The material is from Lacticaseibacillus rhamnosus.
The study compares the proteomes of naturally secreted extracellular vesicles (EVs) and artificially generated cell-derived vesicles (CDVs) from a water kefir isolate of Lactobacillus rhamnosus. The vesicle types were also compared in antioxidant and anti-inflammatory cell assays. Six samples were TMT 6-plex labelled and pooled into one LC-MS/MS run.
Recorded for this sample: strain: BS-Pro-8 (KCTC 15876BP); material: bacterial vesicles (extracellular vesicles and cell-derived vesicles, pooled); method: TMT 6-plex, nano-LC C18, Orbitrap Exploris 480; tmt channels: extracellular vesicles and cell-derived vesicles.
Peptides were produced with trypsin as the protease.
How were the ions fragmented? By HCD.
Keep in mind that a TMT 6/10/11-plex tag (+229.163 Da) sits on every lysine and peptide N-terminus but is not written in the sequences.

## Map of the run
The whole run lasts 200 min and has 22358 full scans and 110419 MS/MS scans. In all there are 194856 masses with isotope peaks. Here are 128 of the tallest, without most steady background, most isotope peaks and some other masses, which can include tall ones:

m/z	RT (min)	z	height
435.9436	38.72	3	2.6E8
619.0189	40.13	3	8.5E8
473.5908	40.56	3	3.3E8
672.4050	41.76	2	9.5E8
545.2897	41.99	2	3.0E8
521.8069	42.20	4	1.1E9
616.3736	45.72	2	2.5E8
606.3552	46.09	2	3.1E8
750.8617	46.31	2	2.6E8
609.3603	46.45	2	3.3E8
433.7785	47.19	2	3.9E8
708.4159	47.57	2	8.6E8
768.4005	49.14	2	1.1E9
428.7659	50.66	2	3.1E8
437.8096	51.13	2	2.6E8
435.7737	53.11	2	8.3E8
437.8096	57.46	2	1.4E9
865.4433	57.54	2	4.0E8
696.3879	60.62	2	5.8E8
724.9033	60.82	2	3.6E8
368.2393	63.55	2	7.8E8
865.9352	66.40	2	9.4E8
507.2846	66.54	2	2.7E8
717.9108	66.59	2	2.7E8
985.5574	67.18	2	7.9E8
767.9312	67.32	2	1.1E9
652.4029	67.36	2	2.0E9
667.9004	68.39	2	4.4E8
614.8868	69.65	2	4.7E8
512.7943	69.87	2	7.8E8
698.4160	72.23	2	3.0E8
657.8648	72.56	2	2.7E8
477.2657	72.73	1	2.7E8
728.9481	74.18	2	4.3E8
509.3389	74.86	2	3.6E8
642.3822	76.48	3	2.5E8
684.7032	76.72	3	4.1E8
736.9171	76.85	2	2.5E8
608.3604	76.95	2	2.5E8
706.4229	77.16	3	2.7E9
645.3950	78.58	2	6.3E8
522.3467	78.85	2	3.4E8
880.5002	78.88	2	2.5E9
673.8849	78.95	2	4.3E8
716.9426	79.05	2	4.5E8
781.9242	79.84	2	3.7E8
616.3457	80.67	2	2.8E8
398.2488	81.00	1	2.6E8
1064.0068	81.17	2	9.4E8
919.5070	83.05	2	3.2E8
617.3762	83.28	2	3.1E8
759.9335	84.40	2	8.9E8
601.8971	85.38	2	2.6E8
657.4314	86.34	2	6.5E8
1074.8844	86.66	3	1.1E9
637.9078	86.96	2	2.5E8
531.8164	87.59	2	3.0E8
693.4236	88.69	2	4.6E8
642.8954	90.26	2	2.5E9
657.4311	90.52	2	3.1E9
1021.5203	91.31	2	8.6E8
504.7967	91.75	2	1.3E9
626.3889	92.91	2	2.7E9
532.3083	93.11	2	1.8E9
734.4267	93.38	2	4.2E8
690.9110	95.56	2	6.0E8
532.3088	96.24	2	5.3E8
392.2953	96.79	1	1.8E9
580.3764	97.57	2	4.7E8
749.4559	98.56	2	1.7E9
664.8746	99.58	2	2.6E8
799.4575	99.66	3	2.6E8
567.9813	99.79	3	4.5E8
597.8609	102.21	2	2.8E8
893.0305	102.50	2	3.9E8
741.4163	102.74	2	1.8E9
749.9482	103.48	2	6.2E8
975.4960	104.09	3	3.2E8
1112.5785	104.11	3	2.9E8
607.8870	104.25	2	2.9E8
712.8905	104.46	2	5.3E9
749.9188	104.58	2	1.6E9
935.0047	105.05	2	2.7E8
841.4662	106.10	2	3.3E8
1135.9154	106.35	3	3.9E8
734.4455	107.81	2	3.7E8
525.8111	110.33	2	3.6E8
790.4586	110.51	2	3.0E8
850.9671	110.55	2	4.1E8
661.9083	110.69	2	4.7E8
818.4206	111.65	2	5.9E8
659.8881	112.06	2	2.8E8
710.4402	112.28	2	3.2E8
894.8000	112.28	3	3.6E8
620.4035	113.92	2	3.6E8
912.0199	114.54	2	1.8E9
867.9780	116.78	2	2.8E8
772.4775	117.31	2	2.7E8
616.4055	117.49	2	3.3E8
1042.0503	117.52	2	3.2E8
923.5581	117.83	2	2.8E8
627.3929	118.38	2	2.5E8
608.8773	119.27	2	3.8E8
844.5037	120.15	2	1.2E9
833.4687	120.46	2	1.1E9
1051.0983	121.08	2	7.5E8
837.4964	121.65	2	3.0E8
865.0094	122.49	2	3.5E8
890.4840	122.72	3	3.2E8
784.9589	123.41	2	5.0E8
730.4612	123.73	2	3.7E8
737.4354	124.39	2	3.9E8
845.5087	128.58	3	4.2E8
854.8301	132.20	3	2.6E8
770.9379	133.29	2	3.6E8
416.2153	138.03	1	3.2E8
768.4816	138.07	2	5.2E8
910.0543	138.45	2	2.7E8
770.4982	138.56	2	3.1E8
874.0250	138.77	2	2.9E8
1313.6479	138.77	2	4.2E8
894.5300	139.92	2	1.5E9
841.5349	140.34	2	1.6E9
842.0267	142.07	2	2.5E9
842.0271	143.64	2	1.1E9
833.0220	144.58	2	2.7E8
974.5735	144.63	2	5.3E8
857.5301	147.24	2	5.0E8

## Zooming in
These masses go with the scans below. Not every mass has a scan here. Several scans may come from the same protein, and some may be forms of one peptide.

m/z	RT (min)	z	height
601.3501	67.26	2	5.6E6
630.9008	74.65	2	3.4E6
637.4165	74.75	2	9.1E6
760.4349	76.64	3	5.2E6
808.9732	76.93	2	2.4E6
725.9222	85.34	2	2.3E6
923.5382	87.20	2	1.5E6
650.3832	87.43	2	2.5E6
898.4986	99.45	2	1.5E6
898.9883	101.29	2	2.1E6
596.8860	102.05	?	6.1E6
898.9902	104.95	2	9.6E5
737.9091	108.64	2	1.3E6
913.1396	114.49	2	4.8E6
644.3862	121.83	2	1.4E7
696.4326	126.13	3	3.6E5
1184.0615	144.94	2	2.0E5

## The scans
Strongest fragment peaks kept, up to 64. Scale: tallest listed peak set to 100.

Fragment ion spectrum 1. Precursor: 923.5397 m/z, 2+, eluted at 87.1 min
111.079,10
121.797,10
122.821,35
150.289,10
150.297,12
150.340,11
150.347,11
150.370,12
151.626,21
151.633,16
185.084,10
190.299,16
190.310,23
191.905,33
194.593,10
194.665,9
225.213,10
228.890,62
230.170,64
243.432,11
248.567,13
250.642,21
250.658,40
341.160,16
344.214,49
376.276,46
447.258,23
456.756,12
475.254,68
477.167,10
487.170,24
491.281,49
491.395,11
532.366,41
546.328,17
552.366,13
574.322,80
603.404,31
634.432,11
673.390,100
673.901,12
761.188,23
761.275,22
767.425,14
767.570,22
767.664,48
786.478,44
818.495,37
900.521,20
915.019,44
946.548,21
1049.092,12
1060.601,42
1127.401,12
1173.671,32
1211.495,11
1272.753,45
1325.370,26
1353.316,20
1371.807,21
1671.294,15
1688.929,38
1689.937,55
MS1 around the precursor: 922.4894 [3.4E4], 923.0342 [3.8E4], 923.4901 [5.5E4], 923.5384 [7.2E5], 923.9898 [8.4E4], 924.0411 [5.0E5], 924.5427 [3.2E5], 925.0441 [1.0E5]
Matched peaks: 376.276 (y1 +K), 532.366 (y3 +GV), 603.404 (y4 +A), 818.495 (y7 +GSA), 946.548 (y8 +Q), 1060.601 (y9 +N), 1173.671 (y10 +I), 1272.753 (y11 +V), 1371.807 (y12 +V), 344.214 (b1 +N), 475.254 (b2 +M), 574.322 (b3 +V), 673.390 (b4 +V), 786.478 (b5 +I), 900.521 (b6 +N), 447.258 (a2), 546.328 (a3), 915.019 (precursor-NH3^2), 230.170 (cleaved tag)
Leading candidate: NMVVINQGSAAGVK (prob. 0.99)

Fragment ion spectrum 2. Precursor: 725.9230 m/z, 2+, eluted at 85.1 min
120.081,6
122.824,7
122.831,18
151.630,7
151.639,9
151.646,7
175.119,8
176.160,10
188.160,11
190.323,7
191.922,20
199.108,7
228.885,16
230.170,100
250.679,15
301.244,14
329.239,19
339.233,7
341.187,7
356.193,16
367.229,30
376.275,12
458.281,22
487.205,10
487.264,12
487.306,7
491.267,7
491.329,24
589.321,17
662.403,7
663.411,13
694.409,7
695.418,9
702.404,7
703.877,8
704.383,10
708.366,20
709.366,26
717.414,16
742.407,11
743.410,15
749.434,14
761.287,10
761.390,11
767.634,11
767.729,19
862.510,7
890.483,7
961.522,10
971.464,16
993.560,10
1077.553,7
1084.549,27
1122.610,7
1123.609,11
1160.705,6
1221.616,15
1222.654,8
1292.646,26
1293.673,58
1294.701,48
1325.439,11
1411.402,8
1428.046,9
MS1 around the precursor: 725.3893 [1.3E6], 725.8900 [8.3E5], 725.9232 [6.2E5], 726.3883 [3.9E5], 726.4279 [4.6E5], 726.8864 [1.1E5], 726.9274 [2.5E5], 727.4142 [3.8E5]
Matched peaks: 376.275 (y1 +K), 662.403 (y4 +TAN), 749.434 (y5 +S), 993.560 (y7 +ML), 1122.610 (y8 +E), 329.239 (b1 +V), 458.281 (b2 +E), 589.321 (b3 +M), 702.404 (b4 +L), 890.483 (b6 +ST), 961.522 (b7 +A), 301.244 (a1), 717.414 (precursor-NH3^2), 230.170 (cleaved tag)
Leading candidate: VEMLSTANK (prob. 0.99)

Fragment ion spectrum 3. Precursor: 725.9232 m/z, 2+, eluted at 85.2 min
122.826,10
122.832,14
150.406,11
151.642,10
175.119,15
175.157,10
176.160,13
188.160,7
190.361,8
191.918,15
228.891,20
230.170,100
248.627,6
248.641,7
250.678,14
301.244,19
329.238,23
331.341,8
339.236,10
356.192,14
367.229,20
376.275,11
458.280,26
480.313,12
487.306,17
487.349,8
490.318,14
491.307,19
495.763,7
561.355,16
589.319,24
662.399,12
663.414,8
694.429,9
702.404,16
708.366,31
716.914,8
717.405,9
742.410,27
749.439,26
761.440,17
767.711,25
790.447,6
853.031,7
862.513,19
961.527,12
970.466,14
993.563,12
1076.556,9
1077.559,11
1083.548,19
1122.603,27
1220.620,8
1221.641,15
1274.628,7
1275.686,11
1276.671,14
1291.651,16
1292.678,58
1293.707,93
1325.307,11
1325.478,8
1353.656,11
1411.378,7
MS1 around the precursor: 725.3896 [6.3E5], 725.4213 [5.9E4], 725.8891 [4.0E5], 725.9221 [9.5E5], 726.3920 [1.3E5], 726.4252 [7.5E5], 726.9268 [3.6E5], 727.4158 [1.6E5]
The same precursor as scan 2 and at about the same time. Shared peaks include that scan's b3, b4, b7, y1, y4, y5, y7 and y8.
Matched peaks: 376.275 (y1 +K), 490.318 (y2 +N), 561.355 (y3 +A), 662.399 (y4 +T), 749.439 (y5 +S), 862.513 (y6 +L), 993.563 (y7 +M), 1122.603 (y8 +E), 329.238 (b1 +V), 458.280 (b2 +E), 589.319 (b3 +M), 702.404 (b4 +L), 961.527 (b7 +STA), 301.244 (a1), 716.914 (precursor-H2O^2), 717.405 (precursor-NH3^2), 230.170 (cleaved tag)
Leading candidate: VEMLSTANK (prob. 0.99)
Likely also present: HIFDSFTPTR (2+, m/z 725.39): 175.119 (y1), 480.313 (b2), 708.366 (y6), 742.410 (b4), 970.466 (y8), 1077.559 (b7), 1083.548 (y9)

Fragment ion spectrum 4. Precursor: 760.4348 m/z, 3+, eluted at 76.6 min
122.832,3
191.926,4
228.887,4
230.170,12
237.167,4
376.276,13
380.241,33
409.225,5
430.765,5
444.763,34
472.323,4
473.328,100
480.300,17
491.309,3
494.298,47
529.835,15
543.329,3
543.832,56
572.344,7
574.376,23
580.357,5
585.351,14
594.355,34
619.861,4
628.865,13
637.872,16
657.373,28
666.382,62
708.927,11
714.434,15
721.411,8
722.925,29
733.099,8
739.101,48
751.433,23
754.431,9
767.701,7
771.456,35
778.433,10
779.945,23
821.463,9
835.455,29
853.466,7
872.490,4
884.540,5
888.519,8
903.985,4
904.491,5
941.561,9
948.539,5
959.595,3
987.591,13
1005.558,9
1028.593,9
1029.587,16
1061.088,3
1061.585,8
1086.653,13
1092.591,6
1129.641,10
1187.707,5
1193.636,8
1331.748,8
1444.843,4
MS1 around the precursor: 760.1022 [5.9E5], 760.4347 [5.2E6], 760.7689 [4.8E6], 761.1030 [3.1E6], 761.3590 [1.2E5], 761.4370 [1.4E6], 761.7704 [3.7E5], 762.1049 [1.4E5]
Matched peaks: 376.276 (y1 +K), 473.328 (y2 +P), 237.167 (y2^2), 574.376 (y3 +T), 721.411 (y4 +M(ox)), 778.433 (y5 +G), 835.455 (y6 +G), 948.539 (y7 +L), 1005.558 (y8 +G), 1092.591 (y9 +S), 1193.636 (y10 +T), 380.241 (b3^2 +KGD), 888.519 (b4 +E), 444.763 (b4^2), 987.591 (b5 +V), 494.298 (b5^2), 1086.653 (b6 +V), 543.832 (b6^2), 1187.707 (b7 +T), 594.355 (b7^2), 637.872 (b8^2 +S), 1331.748 (b9 +G), 666.382 (b9^2), 1444.843 (b10 +L), 722.925 (b10^2), 751.433 (b11^2 +G), 779.945 (b12^2 +G), 853.466 (b13^2 +M(ox)), 903.985 (b14^2 +T), 714.434 (y5-CH4SO), 771.456 (y6-CH4SO), 409.225 (y6-H2O^2), 884.540 (y7-CH4SO), 941.561 (y8-CH4SO), 1028.593 (y9-CH4SO), 1129.641 (y10-CH4SO), 585.351 (b7-H2O^2), 628.865 (b8-H2O^2), 657.373 (b9-H2O^2), 959.595 (a5), 739.101 (precursor-CH4SO^3), 754.431 (precursor-H2O^3), 230.170 (cleaved tag), 904.491 (b14^2 M+1)
Leading candidate: KGDEVVTSGLGGM(ox)TPK (prob. 0.99)

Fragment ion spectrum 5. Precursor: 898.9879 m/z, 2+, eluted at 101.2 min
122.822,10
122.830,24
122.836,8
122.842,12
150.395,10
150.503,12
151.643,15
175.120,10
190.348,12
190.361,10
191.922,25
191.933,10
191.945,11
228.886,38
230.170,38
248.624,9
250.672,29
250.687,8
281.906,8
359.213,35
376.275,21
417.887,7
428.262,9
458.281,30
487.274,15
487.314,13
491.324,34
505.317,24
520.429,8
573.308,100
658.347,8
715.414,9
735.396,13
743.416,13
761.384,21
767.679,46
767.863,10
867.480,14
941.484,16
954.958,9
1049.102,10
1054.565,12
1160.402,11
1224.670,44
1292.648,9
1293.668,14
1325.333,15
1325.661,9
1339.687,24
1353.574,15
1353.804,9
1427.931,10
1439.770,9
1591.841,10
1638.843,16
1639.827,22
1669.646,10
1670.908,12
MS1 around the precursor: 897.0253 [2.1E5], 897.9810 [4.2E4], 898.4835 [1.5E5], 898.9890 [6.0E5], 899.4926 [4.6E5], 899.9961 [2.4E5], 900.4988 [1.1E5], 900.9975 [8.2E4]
Matched peaks: 376.275 (y1 +K), 505.317 (y2 +E), 941.484 (y6), 1054.565 (y7 +I), 1224.670 (y9 +GI), 1339.687 (y10 +N(deam)), 359.213 (b1 +E), 458.281 (b2 +V), 573.308 (b3 +N(deam)), 743.416 (b5 +GI), 1292.648 (b10), 487.314 (y2-H2O), 230.170 (cleaved tag)
Leading candidate: EVN(deam)GIITGYDEK (prob. 0.99)

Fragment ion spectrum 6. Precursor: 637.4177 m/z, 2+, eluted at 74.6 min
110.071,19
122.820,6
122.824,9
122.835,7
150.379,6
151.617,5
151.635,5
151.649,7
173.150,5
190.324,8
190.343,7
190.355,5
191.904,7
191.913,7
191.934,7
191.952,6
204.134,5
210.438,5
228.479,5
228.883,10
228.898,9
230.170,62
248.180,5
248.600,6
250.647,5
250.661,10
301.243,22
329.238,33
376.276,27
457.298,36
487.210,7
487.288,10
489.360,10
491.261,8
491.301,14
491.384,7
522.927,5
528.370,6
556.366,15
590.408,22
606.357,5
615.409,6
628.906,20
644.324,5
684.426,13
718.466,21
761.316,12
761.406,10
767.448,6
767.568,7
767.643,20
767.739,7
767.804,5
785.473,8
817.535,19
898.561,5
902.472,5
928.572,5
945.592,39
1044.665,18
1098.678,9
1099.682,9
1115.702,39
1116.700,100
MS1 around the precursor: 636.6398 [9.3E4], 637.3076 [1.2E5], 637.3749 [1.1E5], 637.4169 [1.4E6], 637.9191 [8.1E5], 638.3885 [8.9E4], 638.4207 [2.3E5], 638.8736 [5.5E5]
Matched peaks: 376.276 (y1 +K), 489.360 (y2 +L), 590.408 (y3 +T), 718.466 (y4 +Q), 817.535 (y5 +V), 945.592 (y6 +Q), 329.238 (b1 +V), 457.298 (b2 +Q), 556.366 (b3 +V), 684.426 (b4 +Q), 785.473 (b5 +T), 898.561 (b6 +L), 928.572 (y6-NH3), 301.243 (a1), 528.370 (a3), 628.906 (precursor-NH3^2), 230.170 (cleaved tag)
Leading candidate: VQVQTLK (prob. 0.99)

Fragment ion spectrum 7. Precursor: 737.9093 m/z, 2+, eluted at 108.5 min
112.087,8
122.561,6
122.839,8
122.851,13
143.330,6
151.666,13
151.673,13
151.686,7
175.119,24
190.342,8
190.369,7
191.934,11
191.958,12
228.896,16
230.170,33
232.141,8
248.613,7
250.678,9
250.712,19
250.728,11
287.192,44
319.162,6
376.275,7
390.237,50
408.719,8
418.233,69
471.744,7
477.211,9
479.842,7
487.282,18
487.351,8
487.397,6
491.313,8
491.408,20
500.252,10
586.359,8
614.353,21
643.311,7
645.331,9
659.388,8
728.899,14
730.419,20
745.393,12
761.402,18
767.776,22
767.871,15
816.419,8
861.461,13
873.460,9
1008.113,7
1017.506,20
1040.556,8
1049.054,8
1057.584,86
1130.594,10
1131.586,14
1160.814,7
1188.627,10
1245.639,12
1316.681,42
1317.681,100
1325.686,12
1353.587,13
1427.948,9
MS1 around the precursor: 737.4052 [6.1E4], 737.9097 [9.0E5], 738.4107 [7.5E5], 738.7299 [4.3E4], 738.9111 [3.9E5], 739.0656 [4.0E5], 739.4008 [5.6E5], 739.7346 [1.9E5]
Matched peaks: 175.119 (y1 +R), 232.141 (y2 +G), 659.388 (y7), 730.419 (y8 +A), 861.461 (y9 +M), 1057.584 (y11 +PV), 1188.627 (y12 +M), 287.192 (b1 +G), 418.233 (b2 +M), 614.353 (b4 +PV), 745.393 (b5 +M), 873.460 (b7 +AG), 1017.506 (b9 +SG), 1130.594 (b10 +L), 1040.556 (y11-NH3), 390.237 (a2), 586.359 (a4), 728.899 (precursor-H2O^2), 112.087 (imm. R-NH3), 230.170 (cleaved tag)
Leading candidate: GMPVMAGSGLIGR (prob. 0.99)

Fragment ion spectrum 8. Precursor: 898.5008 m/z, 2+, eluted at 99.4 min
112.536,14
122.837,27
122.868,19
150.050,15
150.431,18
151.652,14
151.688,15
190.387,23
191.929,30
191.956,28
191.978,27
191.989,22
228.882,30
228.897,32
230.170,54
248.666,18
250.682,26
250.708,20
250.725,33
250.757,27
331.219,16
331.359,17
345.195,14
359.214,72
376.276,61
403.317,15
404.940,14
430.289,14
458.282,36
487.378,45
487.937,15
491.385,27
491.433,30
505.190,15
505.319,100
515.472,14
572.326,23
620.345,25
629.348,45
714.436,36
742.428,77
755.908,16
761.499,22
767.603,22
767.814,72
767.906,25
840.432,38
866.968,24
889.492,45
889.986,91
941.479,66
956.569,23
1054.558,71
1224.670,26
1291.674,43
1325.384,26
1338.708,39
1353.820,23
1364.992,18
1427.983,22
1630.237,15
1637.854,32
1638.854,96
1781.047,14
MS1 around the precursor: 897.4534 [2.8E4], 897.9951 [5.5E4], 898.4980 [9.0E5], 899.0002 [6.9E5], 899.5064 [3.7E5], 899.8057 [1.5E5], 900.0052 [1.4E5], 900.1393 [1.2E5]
Against scan 5, this peptide measures about 0.97 Da lighter. Shared peaks include scan 5's b1, b2, y1, y2, y6, y7 and y9. Moved by the same mass: scan 5's b3 to 572.326, b5 to 742.428, b10 to 1291.674, y10 to 1338.708.
Matched peaks: 376.276 (y1 +K), 505.319 (y2 +E), 620.345 (y3 +D), 840.432 (y5 +GY), 941.479 (y6 +T), 1054.558 (y7 +I), 1224.670 (y9 +GI), 1338.708 (y10 +N), 359.214 (b1 +E), 458.282 (b2 +V), 572.326 (b3 +N), 629.348 (b4 +G), 742.428 (b5 +I), 956.569 (b7 +IT), 1291.674 (b10 +GYD), 331.219 (a1), 430.289 (a2), 714.436 (a5), 889.492 (precursor-H2O^2), 889.986 (precursor-NH3^2), 230.170 (cleaved tag)
Leading candidate: EVNGIITGYDEK (prob. 0.99)

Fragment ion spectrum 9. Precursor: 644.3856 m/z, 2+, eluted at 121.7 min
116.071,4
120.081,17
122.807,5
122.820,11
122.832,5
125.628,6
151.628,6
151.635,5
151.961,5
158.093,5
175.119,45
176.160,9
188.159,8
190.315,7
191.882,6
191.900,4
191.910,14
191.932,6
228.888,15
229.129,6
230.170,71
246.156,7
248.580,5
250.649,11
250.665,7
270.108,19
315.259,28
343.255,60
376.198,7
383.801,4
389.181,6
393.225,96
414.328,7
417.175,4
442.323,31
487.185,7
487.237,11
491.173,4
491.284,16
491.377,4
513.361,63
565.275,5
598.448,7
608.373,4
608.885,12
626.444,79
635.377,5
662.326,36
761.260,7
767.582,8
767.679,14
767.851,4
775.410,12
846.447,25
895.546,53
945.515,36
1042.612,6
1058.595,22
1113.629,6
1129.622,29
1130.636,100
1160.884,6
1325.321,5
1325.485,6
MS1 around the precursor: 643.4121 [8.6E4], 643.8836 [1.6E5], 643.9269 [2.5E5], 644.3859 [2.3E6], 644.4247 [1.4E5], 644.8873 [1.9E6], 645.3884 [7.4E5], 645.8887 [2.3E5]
Matched peaks: 175.119 (y1 +R), 246.156 (y2 +A), 393.225 (y3 +F), 565.275 (y5 +GD), 662.326 (y6 +P), 775.410 (y7 +L), 846.447 (y8 +A), 945.515 (y9 +V), 343.255 (b1 +L), 442.323 (b2 +V), 513.361 (b3 +A), 626.444 (b4 +L), 895.546 (b7 +PGD), 1042.612 (b8 +F), 158.093 (y1-NH3), 229.129 (y2-NH3), 376.198 (y3-NH3), 315.259 (a1), 414.328 (a2), 598.448 (a4), 635.377 (precursor-H2O^2), 270.108 (int PGD), 417.175 (int PGDF), 120.081 (imm. F), 230.170 (cleaved tag)
Leading candidate: LVALPGDFAR (prob. 0.99)

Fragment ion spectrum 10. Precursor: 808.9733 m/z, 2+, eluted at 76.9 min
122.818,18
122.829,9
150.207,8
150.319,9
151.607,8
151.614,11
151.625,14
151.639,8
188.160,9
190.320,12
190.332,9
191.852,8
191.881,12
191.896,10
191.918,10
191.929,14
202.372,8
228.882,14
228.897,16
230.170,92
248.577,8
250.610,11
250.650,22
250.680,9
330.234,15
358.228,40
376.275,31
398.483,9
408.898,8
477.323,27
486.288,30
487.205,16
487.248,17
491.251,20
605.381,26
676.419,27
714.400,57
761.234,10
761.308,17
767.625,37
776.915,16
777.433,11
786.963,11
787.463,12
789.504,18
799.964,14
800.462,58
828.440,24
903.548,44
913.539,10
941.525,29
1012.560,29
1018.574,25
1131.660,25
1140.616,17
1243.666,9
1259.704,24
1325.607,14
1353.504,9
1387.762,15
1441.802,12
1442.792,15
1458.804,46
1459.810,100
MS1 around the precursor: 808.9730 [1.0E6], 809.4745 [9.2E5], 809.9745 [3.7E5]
Matched peaks: 376.275 (y1 +K), 477.323 (y2 +T), 605.381 (y3 +Q), 676.419 (y4 +A), 789.504 (y5 +L), 903.548 (y6 +N), 1018.574 (y7 +D), 1131.660 (y8 +L), 1259.704 (y9 +Q), 358.228 (b1 +Q), 486.288 (b2 +Q), 714.400 (b4 +LD), 828.440 (b5 +N), 941.525 (b6 +L), 1012.560 (b7 +A), 1140.616 (b8 +Q), 330.234 (a1), 799.964 (precursor-H2O^2), 800.462 (precursor-NH3^2), 230.170 (cleaved tag)
Leading candidate: QQLDNLAQTK (prob. 0.99)

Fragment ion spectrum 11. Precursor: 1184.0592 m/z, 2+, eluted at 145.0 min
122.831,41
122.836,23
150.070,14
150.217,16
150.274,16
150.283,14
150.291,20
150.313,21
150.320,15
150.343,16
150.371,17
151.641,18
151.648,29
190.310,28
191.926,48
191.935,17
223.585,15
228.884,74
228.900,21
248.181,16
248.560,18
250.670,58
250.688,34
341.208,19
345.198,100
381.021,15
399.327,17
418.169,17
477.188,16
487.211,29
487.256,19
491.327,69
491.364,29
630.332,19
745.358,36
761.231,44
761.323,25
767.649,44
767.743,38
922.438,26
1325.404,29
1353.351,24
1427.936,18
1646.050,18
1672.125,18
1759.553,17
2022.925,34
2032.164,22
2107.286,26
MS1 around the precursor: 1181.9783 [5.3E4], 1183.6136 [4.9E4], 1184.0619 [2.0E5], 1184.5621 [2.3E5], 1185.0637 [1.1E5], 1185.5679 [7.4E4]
Matched peaks: 922.438 (y7), 2022.925 (y17), 345.198 (b1 +N(deam)), 630.332 (b4 +GLD), 745.358 (b5 +D)
Leading candidate: N(deam)GLDDINNLMDTFQENQR (prob. 0.60); other (prob. 0.40)

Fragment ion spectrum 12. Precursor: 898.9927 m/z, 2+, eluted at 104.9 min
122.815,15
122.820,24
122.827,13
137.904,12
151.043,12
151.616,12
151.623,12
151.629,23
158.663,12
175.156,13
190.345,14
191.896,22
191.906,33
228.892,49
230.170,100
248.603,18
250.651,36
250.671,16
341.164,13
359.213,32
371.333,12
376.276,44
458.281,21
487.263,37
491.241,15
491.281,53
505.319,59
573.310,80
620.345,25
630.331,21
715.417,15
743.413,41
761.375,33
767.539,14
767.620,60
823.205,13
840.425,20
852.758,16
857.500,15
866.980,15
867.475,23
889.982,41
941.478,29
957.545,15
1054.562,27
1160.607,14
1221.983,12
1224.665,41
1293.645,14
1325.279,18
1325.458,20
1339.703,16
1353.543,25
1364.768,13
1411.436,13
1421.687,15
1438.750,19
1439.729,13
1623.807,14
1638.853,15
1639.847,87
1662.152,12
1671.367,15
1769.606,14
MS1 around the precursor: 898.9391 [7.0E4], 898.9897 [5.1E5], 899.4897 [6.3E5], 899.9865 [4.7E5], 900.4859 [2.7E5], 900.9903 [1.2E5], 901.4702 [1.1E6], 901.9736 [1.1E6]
Same precursor as scan 5, but 4 min later. The peaks in common include that scan's b3, b5, y1, y2, y6, y7, y9 and y10.
Matched peaks: 376.276 (y1 +K), 505.319 (y2 +E), 620.345 (y3 +D), 840.425 (y5 +GY), 941.478 (y6 +T), 1054.562 (y7 +I), 1224.665 (y9 +GI), 1339.703 (y10 +N(deam)), 1438.750 (y11 +V), 359.213 (b1 +E), 458.281 (b2 +V), 573.310 (b3 +N(deam)), 630.331 (b4 +G), 743.413 (b5 +I), 957.545 (b7 +IT), 1421.687 (b11), 1160.607 (b9-NH3), 715.417 (a5), 889.982 (precursor-H2O^2), 230.170 (cleaved tag)
Leading candidate: EVN(deam)GIITGYDEK (prob. 0.99)

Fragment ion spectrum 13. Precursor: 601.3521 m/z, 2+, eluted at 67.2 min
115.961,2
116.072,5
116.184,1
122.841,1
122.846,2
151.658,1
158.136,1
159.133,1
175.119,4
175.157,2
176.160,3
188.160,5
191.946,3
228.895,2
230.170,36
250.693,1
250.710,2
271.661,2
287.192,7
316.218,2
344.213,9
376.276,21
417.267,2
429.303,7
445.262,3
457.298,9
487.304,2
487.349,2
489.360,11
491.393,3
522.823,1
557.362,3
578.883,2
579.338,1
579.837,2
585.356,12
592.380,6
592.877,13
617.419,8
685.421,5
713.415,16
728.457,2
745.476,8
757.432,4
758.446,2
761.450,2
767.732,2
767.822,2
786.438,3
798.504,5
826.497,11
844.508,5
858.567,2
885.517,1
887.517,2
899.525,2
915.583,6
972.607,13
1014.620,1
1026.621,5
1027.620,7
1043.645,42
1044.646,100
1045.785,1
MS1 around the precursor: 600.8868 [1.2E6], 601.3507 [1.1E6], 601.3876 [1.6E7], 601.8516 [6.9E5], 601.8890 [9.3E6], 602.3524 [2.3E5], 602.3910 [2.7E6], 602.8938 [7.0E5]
Matched peaks: 175.119 (y1 +R), 757.432 (y6), 344.213 (b1 +N), 445.262 (b2 +T), 786.438 (b5 +PPF), 899.525 (b6 +I), 316.218 (a1), 417.267 (a2), 758.446 (a5), 230.170 (cleaved tag)
Leading candidate: NTPPFIQR (prob. 0.90)

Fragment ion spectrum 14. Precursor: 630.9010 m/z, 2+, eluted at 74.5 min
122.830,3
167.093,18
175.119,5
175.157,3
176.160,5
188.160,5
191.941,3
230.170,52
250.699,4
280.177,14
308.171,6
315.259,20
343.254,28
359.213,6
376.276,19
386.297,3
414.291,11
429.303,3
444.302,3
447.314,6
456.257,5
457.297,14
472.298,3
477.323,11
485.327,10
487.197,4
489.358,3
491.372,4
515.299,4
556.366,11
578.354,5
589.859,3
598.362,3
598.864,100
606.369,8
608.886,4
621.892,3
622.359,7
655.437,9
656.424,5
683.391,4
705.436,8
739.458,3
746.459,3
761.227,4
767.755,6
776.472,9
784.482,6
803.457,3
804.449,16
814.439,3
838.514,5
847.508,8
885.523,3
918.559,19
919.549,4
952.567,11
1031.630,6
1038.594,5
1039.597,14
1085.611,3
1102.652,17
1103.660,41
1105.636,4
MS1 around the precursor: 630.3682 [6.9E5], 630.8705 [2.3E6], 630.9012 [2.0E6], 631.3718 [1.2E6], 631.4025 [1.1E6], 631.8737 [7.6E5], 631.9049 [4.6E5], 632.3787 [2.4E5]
Matched peaks: 376.276 (y1 +K), 477.323 (y2 +T), 606.369 (y3 +E), 705.436 (y4 +V), 776.472 (y5 +A), 847.508 (y6 +A), 343.254 (b1 +I), 414.291 (b2 +A), 485.327 (b3 +A), 556.366 (b4 +A), 655.437 (b5 +V), 784.482 (b6 +E), 885.523 (b7 +T), 315.259 (a1), 386.297 (a2), 621.892 (precursor-H2O^2), 230.170 (cleaved tag)
Leading candidate: IAAAVETK (prob. 0.99)
Likely also present: LNPEMAK (2+, m/z 630.87): 447.314 (y2), 457.297 (b2), 578.354 (y3), 683.391 (b4), 804.449 (y5), 814.439 (b5)

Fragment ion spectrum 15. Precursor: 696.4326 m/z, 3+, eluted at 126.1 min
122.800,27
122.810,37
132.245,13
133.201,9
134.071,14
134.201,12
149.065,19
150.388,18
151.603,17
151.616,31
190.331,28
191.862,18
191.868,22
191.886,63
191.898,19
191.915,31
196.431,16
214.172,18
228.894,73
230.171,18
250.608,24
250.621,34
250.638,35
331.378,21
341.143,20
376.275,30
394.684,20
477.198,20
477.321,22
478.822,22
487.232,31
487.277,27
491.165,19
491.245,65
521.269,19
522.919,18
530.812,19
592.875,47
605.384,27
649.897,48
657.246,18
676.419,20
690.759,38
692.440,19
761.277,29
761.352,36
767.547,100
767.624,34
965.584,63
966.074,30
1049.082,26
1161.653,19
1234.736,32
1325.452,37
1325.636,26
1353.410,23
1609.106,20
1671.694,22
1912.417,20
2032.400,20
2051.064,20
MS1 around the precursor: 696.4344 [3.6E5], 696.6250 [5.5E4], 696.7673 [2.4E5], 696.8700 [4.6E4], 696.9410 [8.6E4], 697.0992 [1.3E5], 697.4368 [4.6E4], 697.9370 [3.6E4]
Against scan 10, this peptide measures about 470.34 Da heavier. Shared peaks include scan 10's y1, y2, y3 and y4.
Matched peaks: 376.275 (y1 +K), 477.321 (y2 +T), 605.384 (y3 +Q), 676.419 (y4 +A), 478.822 (b4^2), 592.875 (b6^2 +LD), 649.897 (b7^2 +N), 690.759 (precursor-NH3^3), 230.171 (cleaved tag)
Leading candidate: LKQQLDNLAQTK (prob. 0.90)

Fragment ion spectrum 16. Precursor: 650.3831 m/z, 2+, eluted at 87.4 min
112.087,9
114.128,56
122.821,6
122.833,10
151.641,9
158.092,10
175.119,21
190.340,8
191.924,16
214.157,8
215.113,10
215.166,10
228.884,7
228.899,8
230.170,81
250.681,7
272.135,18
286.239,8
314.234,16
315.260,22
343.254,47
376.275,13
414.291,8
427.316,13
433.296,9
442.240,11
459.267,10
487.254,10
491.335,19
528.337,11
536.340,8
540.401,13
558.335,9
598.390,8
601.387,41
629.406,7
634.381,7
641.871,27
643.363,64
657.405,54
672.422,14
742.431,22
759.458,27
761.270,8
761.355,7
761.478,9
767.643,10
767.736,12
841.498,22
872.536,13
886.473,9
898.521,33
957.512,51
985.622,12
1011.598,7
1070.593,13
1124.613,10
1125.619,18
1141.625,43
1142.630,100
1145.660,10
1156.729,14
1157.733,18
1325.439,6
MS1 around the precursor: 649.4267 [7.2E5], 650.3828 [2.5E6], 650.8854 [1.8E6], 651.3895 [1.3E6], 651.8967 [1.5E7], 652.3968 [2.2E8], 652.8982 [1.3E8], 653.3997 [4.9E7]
Matched peaks: 175.119 (y1 +R), 459.267 (y5), 558.335 (y6 +V), 657.405 (y7 +V), 886.473 (y9 +ND), 957.512 (y10 +A), 343.254 (b1 +I), 414.291 (b2 +A), 528.337 (b3 +N), 643.363 (b4 +D), 742.431 (b5 +V), 841.498 (b6 +V), 898.521 (b7 +G), 1011.598 (b8 +I), 158.092 (y1-NH3), 215.113 (y2-NH3), 272.135 (y3-NH3), 442.240 (y5-NH3), 315.260 (a1), 641.871 (precursor-NH3^2), 112.087 (imm. R-NH3), 230.170 (cleaved tag)
Leading candidate: IANDVVGIGGR (prob. 0.99)

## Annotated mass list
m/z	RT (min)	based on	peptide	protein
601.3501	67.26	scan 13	NTPPFIQR	mreC
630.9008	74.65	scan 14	IAAAVETK	mreC
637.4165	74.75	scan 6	VQVQTLK	mreC
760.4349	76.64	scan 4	KGDEVVTSGLGGM(ox)TPK	mreC
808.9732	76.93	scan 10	QQLDNLAQTK	mreC
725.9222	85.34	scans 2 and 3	VEMLSTANK	mreC
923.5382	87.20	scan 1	NMVVINQGSAAGVK	mreC
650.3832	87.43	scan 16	IANDVVGIGGR	mreC
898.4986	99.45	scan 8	EVNGIITGYDEK	mreC
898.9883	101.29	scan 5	EVN(deam)GIITGYDEK	mreC
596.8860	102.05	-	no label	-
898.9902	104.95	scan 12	EVN(deam)GIITGYDEK	mreC
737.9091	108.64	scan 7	GMPVMAGSGLIGR	mreC
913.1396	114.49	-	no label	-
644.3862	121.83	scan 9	LVALPGDFAR	mreC
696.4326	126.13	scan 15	LKQQLDNLAQTK	mreC
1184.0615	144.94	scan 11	N(deam)GLDDINNLMDTFQENQR (uncertain)	mreC, if the peptide is right

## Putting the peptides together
- Scans 1, 2, 3, 4, 5, 6, 7, 8, 9, 10, 12, 13, 14, 15 and 16: 12 peptides of Cell shape-determining protein MreC (mreC, A0A171J9G9). These scans cover residues 35-63, 82-100, 136-149, 151-163, 174-182, 187-194, 198-209 and 226-241 of its 286 residues. Scan 11 may belong here too.